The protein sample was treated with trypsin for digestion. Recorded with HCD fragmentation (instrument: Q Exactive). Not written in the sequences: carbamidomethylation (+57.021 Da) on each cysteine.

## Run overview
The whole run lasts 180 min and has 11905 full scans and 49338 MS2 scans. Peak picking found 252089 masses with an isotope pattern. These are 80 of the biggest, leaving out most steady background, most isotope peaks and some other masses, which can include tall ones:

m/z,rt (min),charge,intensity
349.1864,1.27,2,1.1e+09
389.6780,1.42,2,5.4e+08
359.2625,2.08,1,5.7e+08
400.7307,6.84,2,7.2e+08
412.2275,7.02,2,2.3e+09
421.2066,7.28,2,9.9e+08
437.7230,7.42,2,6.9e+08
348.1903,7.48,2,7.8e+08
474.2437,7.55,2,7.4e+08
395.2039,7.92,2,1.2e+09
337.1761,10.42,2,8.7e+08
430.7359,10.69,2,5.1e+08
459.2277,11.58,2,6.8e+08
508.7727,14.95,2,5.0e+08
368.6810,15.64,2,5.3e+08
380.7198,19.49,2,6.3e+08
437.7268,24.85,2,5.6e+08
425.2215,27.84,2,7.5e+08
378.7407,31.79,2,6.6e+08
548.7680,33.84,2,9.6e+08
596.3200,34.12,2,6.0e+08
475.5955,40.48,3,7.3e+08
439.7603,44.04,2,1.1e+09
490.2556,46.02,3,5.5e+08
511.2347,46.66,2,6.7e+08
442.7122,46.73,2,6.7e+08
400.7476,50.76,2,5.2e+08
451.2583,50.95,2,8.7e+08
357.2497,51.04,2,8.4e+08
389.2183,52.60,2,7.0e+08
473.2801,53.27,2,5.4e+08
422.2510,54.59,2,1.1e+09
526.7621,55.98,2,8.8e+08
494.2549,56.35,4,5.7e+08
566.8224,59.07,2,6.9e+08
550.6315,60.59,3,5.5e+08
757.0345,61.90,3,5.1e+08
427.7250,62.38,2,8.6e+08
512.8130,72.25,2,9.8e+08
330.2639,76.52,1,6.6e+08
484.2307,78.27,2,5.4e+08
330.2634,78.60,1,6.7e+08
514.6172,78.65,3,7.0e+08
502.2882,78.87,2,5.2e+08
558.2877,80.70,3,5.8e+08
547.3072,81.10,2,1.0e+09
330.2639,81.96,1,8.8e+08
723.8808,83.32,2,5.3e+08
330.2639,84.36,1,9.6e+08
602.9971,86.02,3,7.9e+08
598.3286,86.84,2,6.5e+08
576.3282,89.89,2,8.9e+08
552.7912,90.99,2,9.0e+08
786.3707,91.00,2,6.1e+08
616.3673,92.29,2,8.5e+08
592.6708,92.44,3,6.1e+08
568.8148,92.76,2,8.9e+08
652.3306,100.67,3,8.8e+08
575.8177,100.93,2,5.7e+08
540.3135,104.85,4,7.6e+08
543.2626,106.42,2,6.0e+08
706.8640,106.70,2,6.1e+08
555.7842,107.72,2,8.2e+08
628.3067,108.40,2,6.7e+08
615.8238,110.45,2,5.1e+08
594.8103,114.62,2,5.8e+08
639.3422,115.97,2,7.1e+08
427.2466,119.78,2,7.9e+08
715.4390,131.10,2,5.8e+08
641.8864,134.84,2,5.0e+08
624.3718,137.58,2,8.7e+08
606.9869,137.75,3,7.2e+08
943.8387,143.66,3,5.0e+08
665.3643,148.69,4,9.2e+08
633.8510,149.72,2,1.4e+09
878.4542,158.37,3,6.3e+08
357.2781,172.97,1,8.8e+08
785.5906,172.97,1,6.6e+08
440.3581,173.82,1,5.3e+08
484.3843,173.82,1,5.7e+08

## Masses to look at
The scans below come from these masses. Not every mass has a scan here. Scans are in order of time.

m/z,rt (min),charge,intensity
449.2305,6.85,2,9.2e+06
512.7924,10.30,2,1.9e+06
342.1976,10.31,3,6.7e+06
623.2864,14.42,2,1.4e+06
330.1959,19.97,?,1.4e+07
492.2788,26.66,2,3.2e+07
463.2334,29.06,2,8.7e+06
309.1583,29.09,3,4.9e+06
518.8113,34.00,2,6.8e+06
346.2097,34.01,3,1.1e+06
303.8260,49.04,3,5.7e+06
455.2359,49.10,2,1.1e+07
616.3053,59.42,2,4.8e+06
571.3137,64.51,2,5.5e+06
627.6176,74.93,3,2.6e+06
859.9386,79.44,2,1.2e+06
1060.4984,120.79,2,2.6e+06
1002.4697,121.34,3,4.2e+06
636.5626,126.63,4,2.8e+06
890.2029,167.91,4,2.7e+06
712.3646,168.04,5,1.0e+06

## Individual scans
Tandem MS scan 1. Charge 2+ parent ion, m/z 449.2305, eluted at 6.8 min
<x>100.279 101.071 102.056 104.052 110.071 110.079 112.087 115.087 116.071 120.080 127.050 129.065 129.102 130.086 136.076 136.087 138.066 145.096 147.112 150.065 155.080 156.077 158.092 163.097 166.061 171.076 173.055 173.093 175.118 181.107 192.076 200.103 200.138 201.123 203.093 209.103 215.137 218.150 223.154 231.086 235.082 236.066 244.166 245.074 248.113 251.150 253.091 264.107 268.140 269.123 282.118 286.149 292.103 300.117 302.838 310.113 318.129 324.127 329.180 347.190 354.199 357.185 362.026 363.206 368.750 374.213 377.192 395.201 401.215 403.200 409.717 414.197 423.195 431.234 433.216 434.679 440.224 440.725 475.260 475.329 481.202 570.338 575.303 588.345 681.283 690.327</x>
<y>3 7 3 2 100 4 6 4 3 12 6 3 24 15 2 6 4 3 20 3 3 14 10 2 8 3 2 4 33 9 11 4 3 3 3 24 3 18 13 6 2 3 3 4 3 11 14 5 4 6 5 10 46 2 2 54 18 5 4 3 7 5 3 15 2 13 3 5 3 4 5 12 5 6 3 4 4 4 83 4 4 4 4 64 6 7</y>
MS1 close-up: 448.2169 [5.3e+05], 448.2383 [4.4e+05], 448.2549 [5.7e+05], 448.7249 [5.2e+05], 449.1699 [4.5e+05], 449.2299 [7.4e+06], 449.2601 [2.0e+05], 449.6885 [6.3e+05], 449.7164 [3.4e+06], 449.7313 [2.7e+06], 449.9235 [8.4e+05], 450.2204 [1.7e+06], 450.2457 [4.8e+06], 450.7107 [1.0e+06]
Fragment matches:
m/z 175.118: y1 +R
m/z 374.213: y3 +AQ
m/z 475.260: y4 +T
m/z 588.345: y5 +L
m/z 363.206: y6++ +H
m/z 173.055: b2 +GD
m/z 310.113: b3 +H
m/z 423.195: b4 +L
m/z 158.092: y1-NH3
m/z 286.149: y2-NH3
m/z 357.185: y3-NH3
m/z 570.338: y5-H2O
m/z 354.199: y6-H2O++
m/z 292.103: b3-H2O
m/z 282.118: a3
m/z 395.201: a4
m/z 440.224: prec-H2O++
m/z 145.096: TA-CO internal
m/z 155.080: TA-H2O internal
m/z 173.093: TA internal
m/z 200.103: AQ internal
m/z 215.137: LT internal
m/z 223.154: HL-CO internal
m/z 251.150: HL internal
m/z 253.091: DH internal
m/z 101.071: immonium Q
m/z 110.071: immonium H
m/z 112.087: immonium R-NH3
m/z 440.725: prec-H2O++ isotope
Ranking:
#1 GDHLTAQR (confident)

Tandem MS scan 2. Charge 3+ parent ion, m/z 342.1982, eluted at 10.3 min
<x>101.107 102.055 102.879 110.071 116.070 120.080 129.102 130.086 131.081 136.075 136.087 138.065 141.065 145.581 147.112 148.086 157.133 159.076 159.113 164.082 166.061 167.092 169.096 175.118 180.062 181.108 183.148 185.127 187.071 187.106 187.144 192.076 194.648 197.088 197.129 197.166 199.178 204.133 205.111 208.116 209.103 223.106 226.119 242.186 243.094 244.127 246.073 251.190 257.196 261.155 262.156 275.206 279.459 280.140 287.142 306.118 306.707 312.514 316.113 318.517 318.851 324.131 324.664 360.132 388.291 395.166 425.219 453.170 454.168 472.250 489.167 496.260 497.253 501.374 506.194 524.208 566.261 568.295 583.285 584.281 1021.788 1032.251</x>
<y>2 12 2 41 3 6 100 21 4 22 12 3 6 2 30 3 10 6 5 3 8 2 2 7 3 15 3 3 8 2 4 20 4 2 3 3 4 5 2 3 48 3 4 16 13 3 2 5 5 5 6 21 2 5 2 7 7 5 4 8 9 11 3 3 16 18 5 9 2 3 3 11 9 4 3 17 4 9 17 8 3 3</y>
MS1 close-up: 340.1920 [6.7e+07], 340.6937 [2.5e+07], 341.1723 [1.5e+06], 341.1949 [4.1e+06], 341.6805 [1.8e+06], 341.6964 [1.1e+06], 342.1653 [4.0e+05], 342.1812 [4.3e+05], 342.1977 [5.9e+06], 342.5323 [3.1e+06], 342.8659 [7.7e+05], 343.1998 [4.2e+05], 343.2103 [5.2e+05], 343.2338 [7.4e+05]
Fragment matches:
m/z 147.112: y1 +K
m/z 275.206: y2 +K
m/z 388.291: y3 +I
m/z 194.648: y3++
m/z 501.374: y4 +I
m/z 251.190: y4++
m/z 318.517: y8+++
m/z 209.103: b2 +AH
m/z 280.140: b3 +A
m/z 395.166: b4 +D
m/z 524.208: b5 +E
m/z 129.102: y1-H2O
m/z 130.086: y1-NH3
m/z 257.196: y2-H2O
m/z 306.707: y5-H2O++
m/z 506.194: b5-H2O
m/z 181.108: a2
m/z 316.113: ADE internal
m/z 324.131: HAD internal
m/z 453.170: HADE internal
m/z 101.107: immonium K
m/z 102.055: immonium E
m/z 110.071: immonium H
m/z 318.851: y8+++ isotope
Ranking:
#1 AHADEIIKK (confident)

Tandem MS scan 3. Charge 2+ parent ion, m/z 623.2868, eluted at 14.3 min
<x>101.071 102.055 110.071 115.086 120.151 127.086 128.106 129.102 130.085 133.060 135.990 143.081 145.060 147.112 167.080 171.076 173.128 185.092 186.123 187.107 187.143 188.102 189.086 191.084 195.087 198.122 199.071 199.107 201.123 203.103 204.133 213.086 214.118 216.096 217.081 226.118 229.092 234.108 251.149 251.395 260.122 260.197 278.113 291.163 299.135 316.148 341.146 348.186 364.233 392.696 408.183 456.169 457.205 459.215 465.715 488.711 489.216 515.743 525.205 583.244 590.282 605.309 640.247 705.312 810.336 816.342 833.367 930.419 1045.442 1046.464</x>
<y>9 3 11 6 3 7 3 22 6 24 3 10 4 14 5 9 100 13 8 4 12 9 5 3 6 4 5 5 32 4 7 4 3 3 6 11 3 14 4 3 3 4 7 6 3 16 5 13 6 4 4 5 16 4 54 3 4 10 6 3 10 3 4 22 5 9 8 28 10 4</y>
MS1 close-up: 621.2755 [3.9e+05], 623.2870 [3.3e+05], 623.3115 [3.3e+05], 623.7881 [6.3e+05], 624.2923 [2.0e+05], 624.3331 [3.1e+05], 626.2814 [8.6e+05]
Fragment matches:
m/z 147.112: y1 +K
m/z 204.133: y2 +G
m/z 291.163: y3 +S
m/z 348.186: y4 +G
m/z 590.282: y6 +NQ
m/z 705.312: y7 +D
m/z 833.367: y8 +Q
m/z 930.419: y9 +P
m/z 465.715: y9++
m/z 1045.442: y10 +D
m/z 201.123: b2 +SL
m/z 316.148: b3 +D
m/z 129.102: y1-H2O
m/z 130.085: y1-NH3
m/z 186.123: y2-H2O
m/z 187.107: y2-NH3
m/z 459.215: y5-NH3
m/z 816.342: y8-NH3
m/z 408.183: y8-H2O++
m/z 457.205: y9-NH3++
m/z 173.128: a2
m/z 145.060: GS internal
m/z 185.092: DP-CO internal
m/z 198.122: PQ-CO internal
m/z 213.086: DP internal
m/z 226.118: PQ internal
m/z 341.146: DPQ internal
m/z 456.169: DPQD internal
m/z 583.244: PQDNQ internal
m/z 101.071: immonium Q
Ranking:
#1 SLDPQDNQGSGK (confident)

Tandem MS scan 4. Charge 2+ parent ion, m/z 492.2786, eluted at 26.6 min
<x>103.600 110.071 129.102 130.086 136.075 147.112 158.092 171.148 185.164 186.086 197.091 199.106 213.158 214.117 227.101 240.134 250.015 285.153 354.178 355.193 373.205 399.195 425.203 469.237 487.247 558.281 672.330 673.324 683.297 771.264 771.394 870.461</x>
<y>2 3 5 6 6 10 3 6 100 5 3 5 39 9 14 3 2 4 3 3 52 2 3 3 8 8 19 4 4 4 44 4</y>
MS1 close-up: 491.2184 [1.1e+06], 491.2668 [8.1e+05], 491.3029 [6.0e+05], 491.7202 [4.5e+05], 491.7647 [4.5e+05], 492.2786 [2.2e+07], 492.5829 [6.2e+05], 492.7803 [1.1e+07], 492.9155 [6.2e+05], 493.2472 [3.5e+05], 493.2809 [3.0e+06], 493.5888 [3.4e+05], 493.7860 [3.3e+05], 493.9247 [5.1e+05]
Fragment matches:
m/z 147.112: y1 +K
m/z 373.205: y3 +PE
m/z 487.247: y4 +N
m/z 558.281: y5 +A
m/z 672.330: y6 +N
m/z 771.394: y7 +V
m/z 870.461: y8 +V
m/z 213.158: b2 +IV
m/z 129.102: y1-H2O
m/z 130.086: y1-NH3
m/z 355.193: y3-H2O
m/z 469.237: y4-H2O
m/z 185.164: a2
m/z 158.092: NA-CO internal
m/z 186.086: NA internal
m/z 199.106: PE-CO internal
m/z 214.117: VN internal
m/z 227.101: PE internal
m/z 285.153: VNA internal
m/z 399.195: VNAN internal
Ranking:
#1 IVVNANPEK (confident)

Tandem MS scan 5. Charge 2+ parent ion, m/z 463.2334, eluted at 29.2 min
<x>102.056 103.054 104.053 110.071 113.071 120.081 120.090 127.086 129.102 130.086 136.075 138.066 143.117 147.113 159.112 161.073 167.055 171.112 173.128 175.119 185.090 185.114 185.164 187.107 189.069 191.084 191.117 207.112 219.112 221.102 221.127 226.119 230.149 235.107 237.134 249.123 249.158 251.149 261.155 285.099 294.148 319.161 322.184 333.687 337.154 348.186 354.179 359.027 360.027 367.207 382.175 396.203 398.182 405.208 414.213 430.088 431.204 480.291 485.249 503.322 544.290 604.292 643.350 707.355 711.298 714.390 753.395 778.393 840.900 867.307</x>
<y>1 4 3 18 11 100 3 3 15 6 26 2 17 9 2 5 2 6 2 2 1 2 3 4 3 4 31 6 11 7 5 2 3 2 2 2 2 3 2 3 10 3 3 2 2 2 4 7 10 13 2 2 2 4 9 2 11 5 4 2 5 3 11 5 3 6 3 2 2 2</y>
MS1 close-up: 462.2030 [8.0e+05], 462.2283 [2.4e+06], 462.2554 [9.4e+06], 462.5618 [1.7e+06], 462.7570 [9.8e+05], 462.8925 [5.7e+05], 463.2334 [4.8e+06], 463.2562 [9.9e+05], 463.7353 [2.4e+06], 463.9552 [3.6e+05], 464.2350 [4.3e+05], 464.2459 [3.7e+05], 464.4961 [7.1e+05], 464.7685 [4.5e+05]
Fragment matches:
m/z 147.113: y1 +K
m/z 294.148: y2 +M[+15.9949]
m/z 431.204: y3 +H
m/z 544.290: y4 +L
m/z 707.355: y5 +Y
m/z 354.179: y5++
m/z 778.393: y6 +A
m/z 219.112: b2 +FA
m/z 382.175: b3 +Y
m/z 129.102: y1-H2O
m/z 130.086: y1-NH3
m/z 230.149: y2-CH4SO
m/z 367.207: y3-CH4SO
m/z 480.291: y4-CH4SO
m/z 643.350: y5-CH4SO
m/z 714.390: y6-CH4SO
m/z 191.117: a2
m/z 207.112: AY-CO internal
m/z 235.107: AY internal
m/z 251.149: LH internal
m/z 285.099: HM[+15.9949] internal
m/z 398.182: LHM[+15.9949] internal
m/z 414.213: YLH internal
m/z 485.249: AYLH internal
m/z 104.053: immonium M
m/z 110.071: immonium H
m/z 120.081: immonium F
m/z 136.075: immonium Y
Ranking:
#1 FAYLHM[+15.9949]K (confident)

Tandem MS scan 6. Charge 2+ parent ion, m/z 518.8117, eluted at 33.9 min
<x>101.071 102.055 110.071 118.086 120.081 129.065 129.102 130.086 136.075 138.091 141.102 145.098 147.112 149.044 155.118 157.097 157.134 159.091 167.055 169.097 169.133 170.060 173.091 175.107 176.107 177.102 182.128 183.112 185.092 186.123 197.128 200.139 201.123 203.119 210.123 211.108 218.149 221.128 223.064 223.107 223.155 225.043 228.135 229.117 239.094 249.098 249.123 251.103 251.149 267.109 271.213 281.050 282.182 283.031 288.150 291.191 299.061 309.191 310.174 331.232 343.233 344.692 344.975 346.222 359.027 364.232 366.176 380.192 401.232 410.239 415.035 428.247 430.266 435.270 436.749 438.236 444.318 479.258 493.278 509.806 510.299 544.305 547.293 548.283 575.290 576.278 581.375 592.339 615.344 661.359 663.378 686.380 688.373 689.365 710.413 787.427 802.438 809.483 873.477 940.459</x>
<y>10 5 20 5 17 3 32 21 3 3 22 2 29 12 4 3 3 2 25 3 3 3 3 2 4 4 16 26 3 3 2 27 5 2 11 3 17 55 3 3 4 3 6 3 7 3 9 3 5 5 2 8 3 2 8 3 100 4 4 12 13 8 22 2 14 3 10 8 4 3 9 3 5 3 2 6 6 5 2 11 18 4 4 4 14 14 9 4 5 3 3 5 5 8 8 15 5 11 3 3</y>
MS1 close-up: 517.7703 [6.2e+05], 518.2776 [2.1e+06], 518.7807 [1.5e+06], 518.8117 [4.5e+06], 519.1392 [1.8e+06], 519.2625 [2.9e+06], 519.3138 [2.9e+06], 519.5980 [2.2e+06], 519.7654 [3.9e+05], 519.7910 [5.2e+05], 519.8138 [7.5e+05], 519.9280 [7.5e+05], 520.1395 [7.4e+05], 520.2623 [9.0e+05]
Fragment matches:
m/z 147.112: y1 +K
m/z 218.149: y2 +A
m/z 331.232: y3 +L
m/z 444.318: y4 +I
m/z 581.375: y5 +H
m/z 291.191: y5++
m/z 710.413: y6 +E
m/z 809.483: y7 +V
m/z 228.135: b2 +QV
m/z 410.239: b7++
m/z 129.102: y1-H2O
m/z 130.086: y1-NH3
m/z 201.123: y2-NH3
m/z 210.123: b2-H2O
m/z 211.108: b2-NH3
m/z 309.191: b3-H2O
m/z 310.174: b3-NH3
m/z 438.236: b4-H2O
m/z 575.290: b5-H2O
m/z 576.278: b5-NH3
m/z 288.150: b5-H2O++
m/z 688.373: b6-H2O
m/z 689.365: b6-NH3
m/z 344.692: b6-H2O++
m/z 802.438: b7-NH3
m/z 401.232: b7-H2O++
m/z 873.477: b8-NH3
m/z 436.749: b8-H2O++
m/z 101.071: a1
m/z 200.139: a2
m/z 509.806: prec-H2O++
m/z 510.299: prec-NH3++
m/z 364.232: HIL internal
m/z 366.176: VEH internal
m/z 380.192: EHI internal
m/z 435.270: HILA internal
m/z 479.258: VEHI internal
m/z 493.278: EHIL internal
m/z 102.055: immonium E
m/z 110.071: immonium H
Ranking:
#1 QVVEHILAK (confident)

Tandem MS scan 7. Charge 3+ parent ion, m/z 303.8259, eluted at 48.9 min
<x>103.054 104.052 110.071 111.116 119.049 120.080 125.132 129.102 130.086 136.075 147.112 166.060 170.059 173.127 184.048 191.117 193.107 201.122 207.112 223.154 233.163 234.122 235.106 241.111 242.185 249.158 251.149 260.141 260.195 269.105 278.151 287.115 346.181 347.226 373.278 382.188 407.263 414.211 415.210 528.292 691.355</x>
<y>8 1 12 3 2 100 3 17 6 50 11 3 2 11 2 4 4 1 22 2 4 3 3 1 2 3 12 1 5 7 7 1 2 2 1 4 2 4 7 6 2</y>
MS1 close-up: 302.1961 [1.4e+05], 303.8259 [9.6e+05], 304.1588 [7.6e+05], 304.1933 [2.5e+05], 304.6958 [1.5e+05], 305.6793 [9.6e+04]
Against scan 5, the neutral mass is about 16.00 Da lighter. The peaks in common include that scan's y1. Shifted by that mass, divided by the ion's charge: scan 5's y2 to 278.151, y3 to 415.210, y4 to 528.292, y5 to 691.355, y5++ to 346.181.
Fragment matches:
m/z 147.112: y1 +K
m/z 278.151: y2 +M
m/z 415.210: y3 +H
m/z 528.292: y4 +L
m/z 691.355: y5 +Y
m/z 346.181: y5++
m/z 129.102: y1-H2O
m/z 130.086: y1-NH3
m/z 260.141: y2-H2O
m/z 191.117: a2
m/z 207.112: AY-CO internal
m/z 223.154: LH-CO internal
m/z 235.106: AY internal
m/z 241.111: HM-CO internal
m/z 251.149: LH internal
m/z 269.105: HM internal
m/z 382.188: LHM internal
m/z 414.211: YLH internal
m/z 104.052: immonium M
m/z 110.071: immonium H
m/z 120.080: immonium F
m/z 136.075: immonium Y
Ranking:
#1 FAYLHMK (confident)

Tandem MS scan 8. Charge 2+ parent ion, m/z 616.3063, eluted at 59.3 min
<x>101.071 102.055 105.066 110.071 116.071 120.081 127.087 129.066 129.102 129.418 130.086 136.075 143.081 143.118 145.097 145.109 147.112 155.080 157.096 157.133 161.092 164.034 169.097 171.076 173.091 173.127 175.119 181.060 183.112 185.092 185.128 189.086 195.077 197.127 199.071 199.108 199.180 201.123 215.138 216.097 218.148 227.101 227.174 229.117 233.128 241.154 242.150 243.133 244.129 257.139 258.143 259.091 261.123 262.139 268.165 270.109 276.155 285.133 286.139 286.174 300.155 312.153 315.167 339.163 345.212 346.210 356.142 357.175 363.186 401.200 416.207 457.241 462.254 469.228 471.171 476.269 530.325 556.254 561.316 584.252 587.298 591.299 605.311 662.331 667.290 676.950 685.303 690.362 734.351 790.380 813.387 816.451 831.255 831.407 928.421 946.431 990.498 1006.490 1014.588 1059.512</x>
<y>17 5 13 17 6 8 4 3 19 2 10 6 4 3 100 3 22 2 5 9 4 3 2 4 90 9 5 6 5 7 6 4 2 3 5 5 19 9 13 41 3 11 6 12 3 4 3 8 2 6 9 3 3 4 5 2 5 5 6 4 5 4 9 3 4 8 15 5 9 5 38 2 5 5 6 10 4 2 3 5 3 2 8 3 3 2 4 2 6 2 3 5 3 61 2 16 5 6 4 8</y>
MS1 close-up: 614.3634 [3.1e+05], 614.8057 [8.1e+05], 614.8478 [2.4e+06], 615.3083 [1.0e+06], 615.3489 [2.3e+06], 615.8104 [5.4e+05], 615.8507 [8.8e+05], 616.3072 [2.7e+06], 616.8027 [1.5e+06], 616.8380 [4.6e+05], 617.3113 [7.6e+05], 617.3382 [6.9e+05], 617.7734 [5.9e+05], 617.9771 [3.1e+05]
Fragment matches:
m/z 147.112: y1 +K
m/z 276.155: y2 +E
m/z 363.186: y3 +S
m/z 476.269: y4 +L
m/z 605.311: y5 +E
m/z 734.351: y6 +E
m/z 831.407: y7 +P
m/z 416.207: y7++
m/z 946.431: y8 +D
m/z 1059.512: y9 +L
m/z 173.091: b2 +TA
m/z 286.174: b3 +L
m/z 401.200: b4 +D
m/z 129.102: y1-H2O
m/z 130.086: y1-NH3
m/z 258.143: y2-H2O
m/z 587.298: y5-H2O
m/z 813.387: y7-H2O
m/z 928.421: y8-H2O
m/z 155.080: b2-H2O
m/z 268.165: b3-H2O
m/z 145.097: a2
m/z 157.133: AL-CO internal
m/z 173.127: LS-CO internal
m/z 183.112: LS-H2O internal
m/z 185.128: AL internal
m/z 199.108: PE-CO internal
m/z 201.123: LS internal
m/z 215.138: EL-CO internal
m/z 227.101: PE internal
m/z 229.117: LD internal
m/z 243.133: EL internal
m/z 259.091: EE internal
m/z 300.155: ALD internal
m/z 356.142: PEE internal
m/z 469.228: PEEL internal
m/z 471.171: DPEE internal
m/z 685.303: PEELSE internal
m/z 102.055: immonium E
Ranking:
#1 TALDPEELSEK (confident)

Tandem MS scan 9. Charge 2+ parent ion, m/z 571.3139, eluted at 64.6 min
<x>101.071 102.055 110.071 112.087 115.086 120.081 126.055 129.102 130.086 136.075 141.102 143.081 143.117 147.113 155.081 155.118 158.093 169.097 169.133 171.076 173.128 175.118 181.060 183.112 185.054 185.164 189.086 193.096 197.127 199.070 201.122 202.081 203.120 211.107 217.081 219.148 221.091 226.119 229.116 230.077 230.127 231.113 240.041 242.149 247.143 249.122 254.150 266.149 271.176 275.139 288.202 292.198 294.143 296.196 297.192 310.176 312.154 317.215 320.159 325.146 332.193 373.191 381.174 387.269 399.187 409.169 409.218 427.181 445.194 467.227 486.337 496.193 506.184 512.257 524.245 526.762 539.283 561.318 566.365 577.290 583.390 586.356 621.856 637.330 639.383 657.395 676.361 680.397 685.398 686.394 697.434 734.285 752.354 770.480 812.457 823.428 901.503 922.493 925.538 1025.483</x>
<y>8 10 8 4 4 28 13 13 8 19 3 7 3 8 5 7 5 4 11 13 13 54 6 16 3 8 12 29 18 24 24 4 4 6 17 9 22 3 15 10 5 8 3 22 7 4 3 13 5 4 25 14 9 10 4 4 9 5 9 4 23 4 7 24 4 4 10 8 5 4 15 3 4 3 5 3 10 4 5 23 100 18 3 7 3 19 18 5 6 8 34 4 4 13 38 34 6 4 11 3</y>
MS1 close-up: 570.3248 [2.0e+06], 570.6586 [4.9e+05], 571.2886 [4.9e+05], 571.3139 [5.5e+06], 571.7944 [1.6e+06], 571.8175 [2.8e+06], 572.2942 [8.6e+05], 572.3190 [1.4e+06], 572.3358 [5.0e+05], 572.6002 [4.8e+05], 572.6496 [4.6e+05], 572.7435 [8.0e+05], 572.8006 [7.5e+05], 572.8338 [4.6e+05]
Fragment matches:
m/z 175.118: y1 +R
m/z 288.202: y2 +I
m/z 387.269: y3 +V
m/z 486.337: y4 +V
m/z 583.390: y5 +P
m/z 292.198: y5++
m/z 697.434: y6 +N
m/z 812.457: y7 +D
m/z 925.538: y8 +L
m/z 217.081: b2 +ES
m/z 445.194: b4 +LD
m/z 158.093: y1-NH3
m/z 271.176: y2-NH3
m/z 566.365: y5-NH3
m/z 199.070: b2-H2O
m/z 312.154: b3-H2O
m/z 427.181: b4-H2O
m/z 102.055: a1
m/z 189.086: a2
m/z 296.196: PVV internal
m/z 112.087: immonium R-NH3
Ranking:
#1 ESLDNPVVIR (confident)

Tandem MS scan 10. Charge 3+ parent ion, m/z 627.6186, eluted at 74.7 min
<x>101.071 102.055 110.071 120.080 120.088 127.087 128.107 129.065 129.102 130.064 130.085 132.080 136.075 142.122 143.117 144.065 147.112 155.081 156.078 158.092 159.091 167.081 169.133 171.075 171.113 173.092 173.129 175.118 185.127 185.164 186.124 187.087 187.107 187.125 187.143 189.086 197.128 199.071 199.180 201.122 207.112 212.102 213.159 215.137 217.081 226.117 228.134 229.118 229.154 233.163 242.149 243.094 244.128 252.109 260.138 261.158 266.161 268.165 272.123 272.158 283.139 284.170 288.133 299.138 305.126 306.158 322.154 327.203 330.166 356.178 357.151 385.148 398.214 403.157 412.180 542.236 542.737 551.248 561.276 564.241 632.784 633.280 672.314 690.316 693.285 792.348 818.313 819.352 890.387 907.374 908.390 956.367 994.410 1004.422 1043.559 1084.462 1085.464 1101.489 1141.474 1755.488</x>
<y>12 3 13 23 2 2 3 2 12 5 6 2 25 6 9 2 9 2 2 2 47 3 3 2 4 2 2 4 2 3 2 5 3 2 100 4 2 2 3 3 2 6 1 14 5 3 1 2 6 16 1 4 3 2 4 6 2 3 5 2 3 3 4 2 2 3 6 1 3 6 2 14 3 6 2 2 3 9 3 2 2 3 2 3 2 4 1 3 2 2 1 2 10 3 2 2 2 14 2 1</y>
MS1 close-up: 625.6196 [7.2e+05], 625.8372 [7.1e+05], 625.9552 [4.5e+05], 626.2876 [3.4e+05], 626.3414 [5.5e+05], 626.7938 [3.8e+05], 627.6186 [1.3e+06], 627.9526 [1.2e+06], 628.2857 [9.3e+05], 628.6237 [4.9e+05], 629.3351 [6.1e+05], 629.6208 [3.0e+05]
Fragment matches:
m/z 147.112: y1 +K
m/z 284.170: y2 +H
m/z 398.214: y3 +N
m/z 561.276: y4 +Y
m/z 690.316: y5 +E
m/z 819.352: y6 +E
m/z 890.387: y7 +A
m/z 1101.489: y9 +PN
m/z 551.248: y9++
m/z 632.784: y10++ +Y
m/z 215.137: b2 +TI
m/z 330.166: b3 +D
m/z 129.102: y1-H2O
m/z 130.085: y1-NH3
m/z 266.161: y2-H2O
m/z 672.314: y5-H2O
m/z 1084.462: y9-NH3
m/z 542.236: y9-H2O++
m/z 542.737: y9-NH3++
m/z 197.128: b2-H2O
m/z 187.143: a2
m/z 189.086: DT-CO internal
m/z 199.071: DT-H2O internal
m/z 201.122: ID-CO internal
m/z 212.102: PN internal
m/z 217.081: DT internal
m/z 229.118: ID internal
m/z 252.109: NH internal
m/z 260.138: TW-CO internal
m/z 283.139: PNA internal
m/z 288.133: TW internal
m/z 385.148: DTW-H2O internal
m/z 403.157: DTW internal
m/z 412.180: PNAE internal
m/z 102.055: immonium E
m/z 110.071: immonium H
m/z 136.075: immonium Y
m/z 159.091: immonium W
m/z 1085.464: y9-NH3 isotope
Ranking:
#1 TIDTWYPNAEEYNHK (confident)

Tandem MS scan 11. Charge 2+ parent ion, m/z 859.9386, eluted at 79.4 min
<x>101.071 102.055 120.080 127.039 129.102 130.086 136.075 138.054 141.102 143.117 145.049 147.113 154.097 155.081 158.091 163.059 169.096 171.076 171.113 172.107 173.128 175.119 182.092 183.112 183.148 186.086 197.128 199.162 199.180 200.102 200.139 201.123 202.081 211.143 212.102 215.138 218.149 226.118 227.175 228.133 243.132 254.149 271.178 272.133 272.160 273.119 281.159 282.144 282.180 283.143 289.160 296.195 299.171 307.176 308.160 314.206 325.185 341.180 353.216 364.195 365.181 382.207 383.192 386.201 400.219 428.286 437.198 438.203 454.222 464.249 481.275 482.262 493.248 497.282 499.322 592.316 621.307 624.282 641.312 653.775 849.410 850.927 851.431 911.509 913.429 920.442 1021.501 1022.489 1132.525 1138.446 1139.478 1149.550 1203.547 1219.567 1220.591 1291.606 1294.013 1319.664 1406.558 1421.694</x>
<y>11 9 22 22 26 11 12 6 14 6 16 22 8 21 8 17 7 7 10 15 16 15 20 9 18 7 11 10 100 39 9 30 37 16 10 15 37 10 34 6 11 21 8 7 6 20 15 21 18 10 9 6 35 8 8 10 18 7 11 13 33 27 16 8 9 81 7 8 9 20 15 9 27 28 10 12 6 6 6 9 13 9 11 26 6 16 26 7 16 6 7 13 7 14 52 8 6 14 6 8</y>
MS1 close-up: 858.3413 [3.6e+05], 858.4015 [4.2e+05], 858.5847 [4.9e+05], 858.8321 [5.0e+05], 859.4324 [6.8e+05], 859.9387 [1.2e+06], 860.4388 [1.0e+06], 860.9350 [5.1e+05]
Fragment matches:
m/z 175.119: y1 +R
m/z 289.160: y2 +N
m/z 493.248: y4 +GF
m/z 592.316: y5 +V
m/z 849.410: y7 +EQ
m/z 920.442: y8 +A
m/z 1021.501: y9 +T
m/z 1149.550: y10 +Q
m/z 1220.591: y11 +A
m/z 1319.664: y12 +V
m/z 200.102: b2 +QA
m/z 299.171: b3 +V
m/z 400.219: b4 +T
m/z 158.091: y1-NH3
m/z 272.133: y2-NH3
m/z 1132.525: y10-NH3
m/z 182.092: b2-H2O
m/z 281.159: b3-H2O
m/z 282.144: b3-NH3
m/z 382.207: b4-H2O
m/z 383.192: b4-NH3
m/z 481.275: b5-H2O
m/z 482.262: b5-NH3
m/z 101.071: a1
m/z 172.107: a2
m/z 271.178: a3
m/z 850.927: prec-H2O++
m/z 851.431: prec-NH3++
m/z 254.149: AVT-H2O internal
m/z 272.160: AVT internal
m/z 102.055: immonium E
m/z 120.080: immonium F
Ranking:
#1 QAVTVAQTAEQVGFNR (confident)

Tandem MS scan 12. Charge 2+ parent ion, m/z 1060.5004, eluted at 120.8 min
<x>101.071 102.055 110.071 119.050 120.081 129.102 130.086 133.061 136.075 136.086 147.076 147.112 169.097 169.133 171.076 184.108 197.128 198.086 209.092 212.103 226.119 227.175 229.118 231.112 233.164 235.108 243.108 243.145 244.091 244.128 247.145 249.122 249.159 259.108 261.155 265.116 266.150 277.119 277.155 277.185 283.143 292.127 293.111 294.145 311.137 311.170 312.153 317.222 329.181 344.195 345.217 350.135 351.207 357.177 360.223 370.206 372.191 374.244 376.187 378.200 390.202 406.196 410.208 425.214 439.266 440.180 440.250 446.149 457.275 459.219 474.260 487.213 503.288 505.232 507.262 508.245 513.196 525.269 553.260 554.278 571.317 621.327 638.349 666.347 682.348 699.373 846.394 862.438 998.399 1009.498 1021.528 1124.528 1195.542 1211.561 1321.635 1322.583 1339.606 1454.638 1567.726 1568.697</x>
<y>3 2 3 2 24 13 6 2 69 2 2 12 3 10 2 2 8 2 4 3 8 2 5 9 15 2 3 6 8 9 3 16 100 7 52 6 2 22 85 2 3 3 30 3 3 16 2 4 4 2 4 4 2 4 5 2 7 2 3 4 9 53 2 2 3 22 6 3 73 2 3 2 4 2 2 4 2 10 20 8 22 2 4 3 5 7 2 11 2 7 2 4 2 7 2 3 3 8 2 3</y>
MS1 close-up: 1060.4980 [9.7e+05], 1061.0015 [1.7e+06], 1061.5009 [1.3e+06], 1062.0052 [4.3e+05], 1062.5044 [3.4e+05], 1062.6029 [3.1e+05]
Fragment matches:
m/z 147.112: y1 +K
m/z 261.155: y2 +N
m/z 360.223: y3 +V
m/z 457.275: y4 +P
m/z 571.317: y5 +N
m/z 699.373: y6 +Q
m/z 862.438: y7 +Y
m/z 1009.498: y8 +F
m/z 1124.528: y9 +D
m/z 1211.561: y10 +S
m/z 1339.606: y11 +Q
m/z 1454.638: y12 +D
m/z 1567.726: y13 +I
m/z 277.155: b2 +LY
m/z 406.196: b3 +E
m/z 553.260: b4 +F
m/z 666.347: b5 +I
m/z 129.102: y1-H2O
m/z 130.086: y1-NH3
m/z 243.145: y2-H2O
m/z 244.128: y2-NH3
m/z 439.266: y4-H2O
m/z 440.250: y4-NH3
m/z 682.348: y6-NH3
m/z 1321.635: y11-H2O
m/z 1322.583: y11-NH3
m/z 249.159: a2
m/z 378.200: a3
m/z 525.269: a4
m/z 638.349: a5
m/z 169.133: PV-CO internal
m/z 184.108: NP-CO internal
m/z 197.128: PV internal
m/z 212.103: NP internal
m/z 229.118: ID internal
m/z 243.108: QN internal
m/z 244.091: DQ internal
m/z 249.122: EF-CO internal
m/z 259.108: EF-H2O internal
m/z 265.116: YE-CO internal
m/z 277.119: EF internal
m/z 283.143: FY-CO internal
m/z 292.127: YQ internal
m/z 293.111: YE internal
m/z 311.137: FY internal
m/z 311.170: NPV internal
m/z 350.135: SDF internal
m/z 357.177: IDQ internal
m/z 372.191: EFI-H2O internal
m/z 376.187: FID internal
m/z 390.202: EFI internal
m/z 425.214: NPVN internal
m/z 440.180: YEF internal
m/z 446.149: DQSD internal
m/z 513.196: SDFY internal
m/z 101.071: immonium Q
m/z 102.055: immonium E
m/z 120.081: immonium F
m/z 136.075: immonium Y
Ranking:
#1 LYEFIDQSDFYQNPVNK (confident)

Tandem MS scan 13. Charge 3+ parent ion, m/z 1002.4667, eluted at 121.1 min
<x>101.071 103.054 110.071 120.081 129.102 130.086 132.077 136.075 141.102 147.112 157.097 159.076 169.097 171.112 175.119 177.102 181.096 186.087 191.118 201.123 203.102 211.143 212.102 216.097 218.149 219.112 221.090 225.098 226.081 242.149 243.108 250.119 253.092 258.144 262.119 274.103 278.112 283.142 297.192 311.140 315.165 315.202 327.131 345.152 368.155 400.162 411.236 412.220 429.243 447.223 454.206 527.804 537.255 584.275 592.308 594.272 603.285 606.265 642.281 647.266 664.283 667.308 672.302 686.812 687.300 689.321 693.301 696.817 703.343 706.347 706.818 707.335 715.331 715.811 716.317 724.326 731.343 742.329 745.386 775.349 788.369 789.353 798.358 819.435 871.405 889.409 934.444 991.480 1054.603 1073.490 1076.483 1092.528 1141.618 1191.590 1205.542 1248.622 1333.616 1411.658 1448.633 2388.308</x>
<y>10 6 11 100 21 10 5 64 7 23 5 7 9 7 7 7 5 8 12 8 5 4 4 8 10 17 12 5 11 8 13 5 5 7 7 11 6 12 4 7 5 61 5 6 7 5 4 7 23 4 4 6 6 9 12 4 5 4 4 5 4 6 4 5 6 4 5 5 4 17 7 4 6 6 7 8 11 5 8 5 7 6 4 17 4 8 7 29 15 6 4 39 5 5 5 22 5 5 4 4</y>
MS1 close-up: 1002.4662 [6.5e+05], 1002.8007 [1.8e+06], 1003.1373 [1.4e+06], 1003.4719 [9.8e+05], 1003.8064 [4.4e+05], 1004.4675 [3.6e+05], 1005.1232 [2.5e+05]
Fragment matches:
m/z 147.112: y1 +K
m/z 218.149: y2 +A
m/z 315.202: y3 +P
m/z 429.243: y4 +N
m/z 592.308: y5 +Y
m/z 706.347: y6 +N
m/z 819.435: y7 +L
m/z 934.444: y8 +D
m/z 991.480: y9 +G
m/z 1092.528: y10 +T
m/z 1191.590: y11 +V
m/z 1248.622: y12 +G
m/z 1411.658: y13 +Y
m/z 219.112: b2 +FA
m/z 447.223: b4 +ID
m/z 584.275: b5 +H
m/z 731.343: b6 +F
m/z 788.369: b7 +G
m/z 889.409: b8 +T
m/z 1205.542: b11 +TTN
m/z 603.285: b11++
m/z 1333.616: b12 +Q
m/z 667.308: b12++
m/z 724.326: b14++ +GG
m/z 129.102: y1-H2O
m/z 130.086: y1-NH3
m/z 201.123: y2-NH3
m/z 297.192: y3-H2O
m/z 411.236: y4-H2O
m/z 412.220: y4-NH3
m/z 689.321: y6-NH3
m/z 871.405: b8-H2O
m/z 1073.490: b10-H2O
m/z 537.255: b10-H2O++
m/z 594.272: b11-H2O++
m/z 686.812: b13-H2O++
m/z 687.300: b13-NH3++
m/z 715.331: b14-H2O++
m/z 715.811: b14-NH3++
m/z 789.353: b15-NH3++
m/z 191.118: a2
m/z 141.102: PA-CO internal
m/z 157.097: GV internal
m/z 159.076: GT internal
m/z 169.097: PA internal
m/z 186.087: QG internal
m/z 203.102: TT internal
m/z 212.102: NP internal
m/z 216.097: TN internal
m/z 221.090: YG internal
m/z 225.098: DH-CO internal
m/z 243.108: NQ internal
m/z 250.119: NY-CO internal
m/z 253.092: DH internal
m/z 258.144: GVT internal
m/z 262.119: GGF internal
m/z 274.103: TGD internal
m/z 278.112: NY internal
m/z 283.142: FY-CO internal
m/z 311.140: FY internal
m/z 315.165: GVTG internal
m/z 400.162: DHF internal
m/z 101.071: immonium Q
m/z 110.071: immonium H
m/z 120.081: immonium F
m/z 136.075: immonium Y
m/z 716.317: b14-NH3++ isotope
Ranking:
#1 FAIDHFGTTTNQGGFYGVTGDLNYNPAK (confident)

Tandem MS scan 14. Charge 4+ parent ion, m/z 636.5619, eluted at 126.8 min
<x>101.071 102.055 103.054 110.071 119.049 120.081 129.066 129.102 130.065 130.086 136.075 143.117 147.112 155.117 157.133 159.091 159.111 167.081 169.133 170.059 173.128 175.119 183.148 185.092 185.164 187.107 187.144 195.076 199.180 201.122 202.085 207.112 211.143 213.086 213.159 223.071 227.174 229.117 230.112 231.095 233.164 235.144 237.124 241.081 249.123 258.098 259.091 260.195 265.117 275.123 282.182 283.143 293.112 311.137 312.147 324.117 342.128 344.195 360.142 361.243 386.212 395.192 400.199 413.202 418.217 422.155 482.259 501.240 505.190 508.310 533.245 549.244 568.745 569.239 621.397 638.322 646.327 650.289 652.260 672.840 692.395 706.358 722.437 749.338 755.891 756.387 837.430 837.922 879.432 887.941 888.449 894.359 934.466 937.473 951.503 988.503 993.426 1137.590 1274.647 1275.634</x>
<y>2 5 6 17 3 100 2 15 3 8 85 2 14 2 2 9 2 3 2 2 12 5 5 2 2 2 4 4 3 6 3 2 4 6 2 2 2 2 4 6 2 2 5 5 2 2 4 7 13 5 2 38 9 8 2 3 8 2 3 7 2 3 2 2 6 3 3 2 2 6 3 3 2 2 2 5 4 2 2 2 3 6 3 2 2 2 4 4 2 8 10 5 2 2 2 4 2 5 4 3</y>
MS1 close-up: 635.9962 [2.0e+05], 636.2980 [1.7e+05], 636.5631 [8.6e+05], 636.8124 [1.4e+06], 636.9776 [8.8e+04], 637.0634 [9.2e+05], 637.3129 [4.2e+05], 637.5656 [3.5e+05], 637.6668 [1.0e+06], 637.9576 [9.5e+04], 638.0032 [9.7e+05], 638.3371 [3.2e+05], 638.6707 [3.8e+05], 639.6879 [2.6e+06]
Fragment matches:
m/z 147.112: y1 +K
m/z 260.195: y2 +L
m/z 361.243: y3 +T
m/z 508.310: y4 +F
m/z 621.397: y5 +L
m/z 722.437: y6 +T
m/z 951.503: y8 +ND
m/z 1137.590: y9 +W
m/z 1274.647: y10 +H
m/z 706.358: y11++ +H
m/z 755.891: y12++ +V
m/z 837.430: y13++ +Y
m/z 887.941: y14++ +T
m/z 937.473: y15++ +V
m/z 311.137: b2 +FY
m/z 129.102: y1-H2O
m/z 130.086: y1-NH3
m/z 879.432: y14-NH3++
m/z 652.260: b5-H2O
m/z 283.143: a2
m/z 173.128: TV-CO internal
m/z 201.122: TV internal
m/z 213.086: ET-H2O internal
m/z 231.095: ET internal
m/z 237.124: TY-CO internal
m/z 241.081: EE-H2O internal
m/z 249.123: FT internal
m/z 259.091: EE internal
m/z 265.117: TY internal
m/z 275.123: HH internal
m/z 293.112: YE internal
m/z 400.199: YVH internal
m/z 422.155: YEE internal
m/z 501.240: TYVH internal
m/z 102.055: immonium E
m/z 110.071: immonium H
m/z 120.081: immonium F
m/z 136.075: immonium Y
m/z 159.091: immonium W
m/z 756.387: y12++ isotope
m/z 888.449: y14++ isotope
Ranking:
#1 FYEETVTYVHHWNDTLFTLK (confident)

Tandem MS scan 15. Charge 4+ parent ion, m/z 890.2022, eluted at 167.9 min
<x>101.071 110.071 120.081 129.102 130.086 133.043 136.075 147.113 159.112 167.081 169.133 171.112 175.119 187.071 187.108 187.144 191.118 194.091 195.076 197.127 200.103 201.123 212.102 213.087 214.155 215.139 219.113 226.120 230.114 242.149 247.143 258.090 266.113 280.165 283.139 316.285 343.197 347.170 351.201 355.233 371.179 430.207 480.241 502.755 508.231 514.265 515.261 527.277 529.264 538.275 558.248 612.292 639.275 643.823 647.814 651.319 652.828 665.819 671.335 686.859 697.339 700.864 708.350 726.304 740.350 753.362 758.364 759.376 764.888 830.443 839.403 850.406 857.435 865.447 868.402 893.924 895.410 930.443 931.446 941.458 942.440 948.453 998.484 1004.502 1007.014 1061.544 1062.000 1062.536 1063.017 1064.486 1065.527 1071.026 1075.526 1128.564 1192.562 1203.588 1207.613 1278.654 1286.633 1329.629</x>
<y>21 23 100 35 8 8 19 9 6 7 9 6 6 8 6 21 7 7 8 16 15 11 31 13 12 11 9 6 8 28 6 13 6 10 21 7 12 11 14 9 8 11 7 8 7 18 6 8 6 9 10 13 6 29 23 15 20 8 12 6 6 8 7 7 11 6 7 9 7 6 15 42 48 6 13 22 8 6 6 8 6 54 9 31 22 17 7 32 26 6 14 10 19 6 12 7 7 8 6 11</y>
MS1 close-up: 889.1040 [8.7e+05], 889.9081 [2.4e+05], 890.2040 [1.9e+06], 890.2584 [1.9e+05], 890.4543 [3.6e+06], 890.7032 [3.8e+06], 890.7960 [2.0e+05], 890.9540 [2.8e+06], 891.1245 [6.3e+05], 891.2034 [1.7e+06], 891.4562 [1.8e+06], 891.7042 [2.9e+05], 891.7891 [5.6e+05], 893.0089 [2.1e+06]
Fragment matches:
m/z 147.113: y1 +K
m/z 351.201: y3 +GF
m/z 514.265: y4 +Y
m/z 651.319: y5 +H
m/z 948.453: y8 +PAE
m/z 1061.544: y9 +L
m/z 1192.562: y10 +M
m/z 1329.629: y11 +H
m/z 850.406: y14++ +PCL
m/z 893.924: y15++ +S
m/z 1007.014: y17++ +LL
m/z 558.248: b6
m/z 671.335: b7 +L
m/z 758.364: b8 +S
m/z 857.435: b9 +V
m/z 1004.502: b10 +F
m/z 502.755: b10++
m/z 1075.526: b11 +A
m/z 538.275: b11++
m/z 129.102: y1-H2O
m/z 130.086: y1-NH3
m/z 930.443: y8-H2O
m/z 931.446: y8-NH3
m/z 941.458: y16-H2O++
m/z 998.484: y17-NH3++
m/z 226.120: b3-NH3
m/z 740.350: b8-H2O
m/z 371.179: b8-NH3++
m/z 529.264: b11-H2O++
m/z 159.112: SV-CO internal
m/z 187.071: GE internal
m/z 187.108: SV internal
m/z 187.144: IT-CO internal
m/z 191.118: FA-CO internal
m/z 197.127: IT-H2O internal
m/z 201.123: LS internal
m/z 214.155: QI-CO internal
m/z 215.139: IT internal
m/z 219.113: FA internal
m/z 242.149: QI internal
m/z 247.143: VF internal
m/z 258.090: PC internal
m/z 343.197: QIT internal
m/z 508.231: PCLH internal
m/z 639.275: PCLHM internal
m/z 101.071: immonium Q
m/z 110.071: immonium H
m/z 120.081: immonium F
m/z 133.043: immonium C(cam)
m/z 136.075: immonium Y
Ranking:
#1 KGGEGELSVFAKQITLLSPCLHMLPAEHYGFK (probable)

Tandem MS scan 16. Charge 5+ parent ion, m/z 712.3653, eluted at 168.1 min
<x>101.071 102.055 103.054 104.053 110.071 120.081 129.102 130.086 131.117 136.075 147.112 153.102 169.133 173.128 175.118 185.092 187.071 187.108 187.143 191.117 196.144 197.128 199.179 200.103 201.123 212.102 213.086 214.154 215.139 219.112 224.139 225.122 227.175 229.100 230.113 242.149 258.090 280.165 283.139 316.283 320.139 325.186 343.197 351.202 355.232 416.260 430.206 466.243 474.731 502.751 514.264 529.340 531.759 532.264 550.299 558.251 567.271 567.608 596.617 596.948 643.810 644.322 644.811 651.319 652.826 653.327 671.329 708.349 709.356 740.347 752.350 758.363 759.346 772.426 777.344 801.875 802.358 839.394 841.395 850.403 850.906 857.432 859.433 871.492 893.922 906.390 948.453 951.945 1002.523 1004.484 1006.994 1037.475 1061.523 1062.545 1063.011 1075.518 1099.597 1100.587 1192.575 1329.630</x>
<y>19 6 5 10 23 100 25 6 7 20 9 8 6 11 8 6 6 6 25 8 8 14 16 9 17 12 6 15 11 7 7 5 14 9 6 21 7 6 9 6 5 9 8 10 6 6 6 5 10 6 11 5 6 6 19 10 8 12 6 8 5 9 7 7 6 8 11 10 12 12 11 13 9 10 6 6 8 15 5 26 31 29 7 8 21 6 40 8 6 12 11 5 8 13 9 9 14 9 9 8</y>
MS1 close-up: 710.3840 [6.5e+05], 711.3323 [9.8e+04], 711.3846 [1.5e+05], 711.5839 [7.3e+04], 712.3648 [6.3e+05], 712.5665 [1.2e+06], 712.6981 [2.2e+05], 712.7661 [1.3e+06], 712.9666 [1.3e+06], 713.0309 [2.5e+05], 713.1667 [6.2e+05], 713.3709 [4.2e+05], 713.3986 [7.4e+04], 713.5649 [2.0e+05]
The same neutral mass as scan 15, in a different charge state and at about the same time. The peaks in common include scan 15's y5, y8, y9, y10, y11, y14++, y15++ and y17++.
Fragment matches:
m/z 147.112: y1 +K
m/z 351.202: y3 +GF
m/z 514.264: y4 +Y
m/z 651.319: y5 +H
m/z 948.453: y8 +PAE
m/z 474.731: y8++
m/z 1061.523: y9 +L
m/z 1192.575: y10 +M
m/z 1329.630: y11 +H
m/z 801.875: y13++ +CL
m/z 850.403: y14++ +P
m/z 567.271: y14+++
m/z 893.922: y15++ +S
m/z 1006.994: y17++ +LL
m/z 558.251: b6
m/z 671.329: b7 +L
m/z 758.363: b8 +S
m/z 857.432: b9 +V
m/z 1004.484: b10 +F
m/z 502.751: b10++
m/z 1075.518: b11 +A
m/z 129.102: y1-H2O
m/z 130.086: y1-NH3
m/z 841.395: y14-H2O++
m/z 653.327: b7-H2O
m/z 740.347: b8-H2O
m/z 325.186: QIT-H2O internal
m/z 343.197: QIT internal
m/z 752.350: PCLHML internal
m/z 101.071: immonium Q
m/z 102.055: immonium E
m/z 104.053: immonium M
m/z 110.071: immonium H
m/z 120.081: immonium F
m/z 136.075: immonium Y
m/z 567.608: y14+++ isotope
m/z 850.906: y14++ isotope
Ranking:
#1 KGGEGELSVFAKQITLLSPCLHMLPAEHYGFK (probable)

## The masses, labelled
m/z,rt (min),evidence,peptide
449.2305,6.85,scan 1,GDHLTAQR
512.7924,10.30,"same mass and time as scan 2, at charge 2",AHADEIIKK
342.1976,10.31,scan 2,AHADEIIKK
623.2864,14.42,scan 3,SLDPQDNQGSGK
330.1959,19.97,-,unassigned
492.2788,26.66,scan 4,IVVNANPEK
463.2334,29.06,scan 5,FAYLHM[+15.9949]K
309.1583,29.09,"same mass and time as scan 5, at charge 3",FAYLHM[+15.9949]K
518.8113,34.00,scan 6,QVVEHILAK
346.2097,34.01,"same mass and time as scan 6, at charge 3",QVVEHILAK
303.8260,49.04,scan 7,FAYLHMK
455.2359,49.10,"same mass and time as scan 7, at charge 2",FAYLHMK
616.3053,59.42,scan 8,TALDPEELSEK
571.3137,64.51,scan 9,ESLDNPVVIR
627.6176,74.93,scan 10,TIDTWYPNAEEYNHK
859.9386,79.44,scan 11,QAVTVAQTAEQVGFNR
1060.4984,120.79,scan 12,LYEFIDQSDFYQNPVNK
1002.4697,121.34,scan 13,FAIDHFGTTTNQGGFYGVTGDLNYNPAK
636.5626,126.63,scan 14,FYEETVTYVHHWNDTLFTLK
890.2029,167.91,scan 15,KGGEGELSVFAKQITLLSPCLHMLPAEHYGFK
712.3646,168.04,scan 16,KGGEGELSVFAKQITLLSPCLHMLPAEHYGFK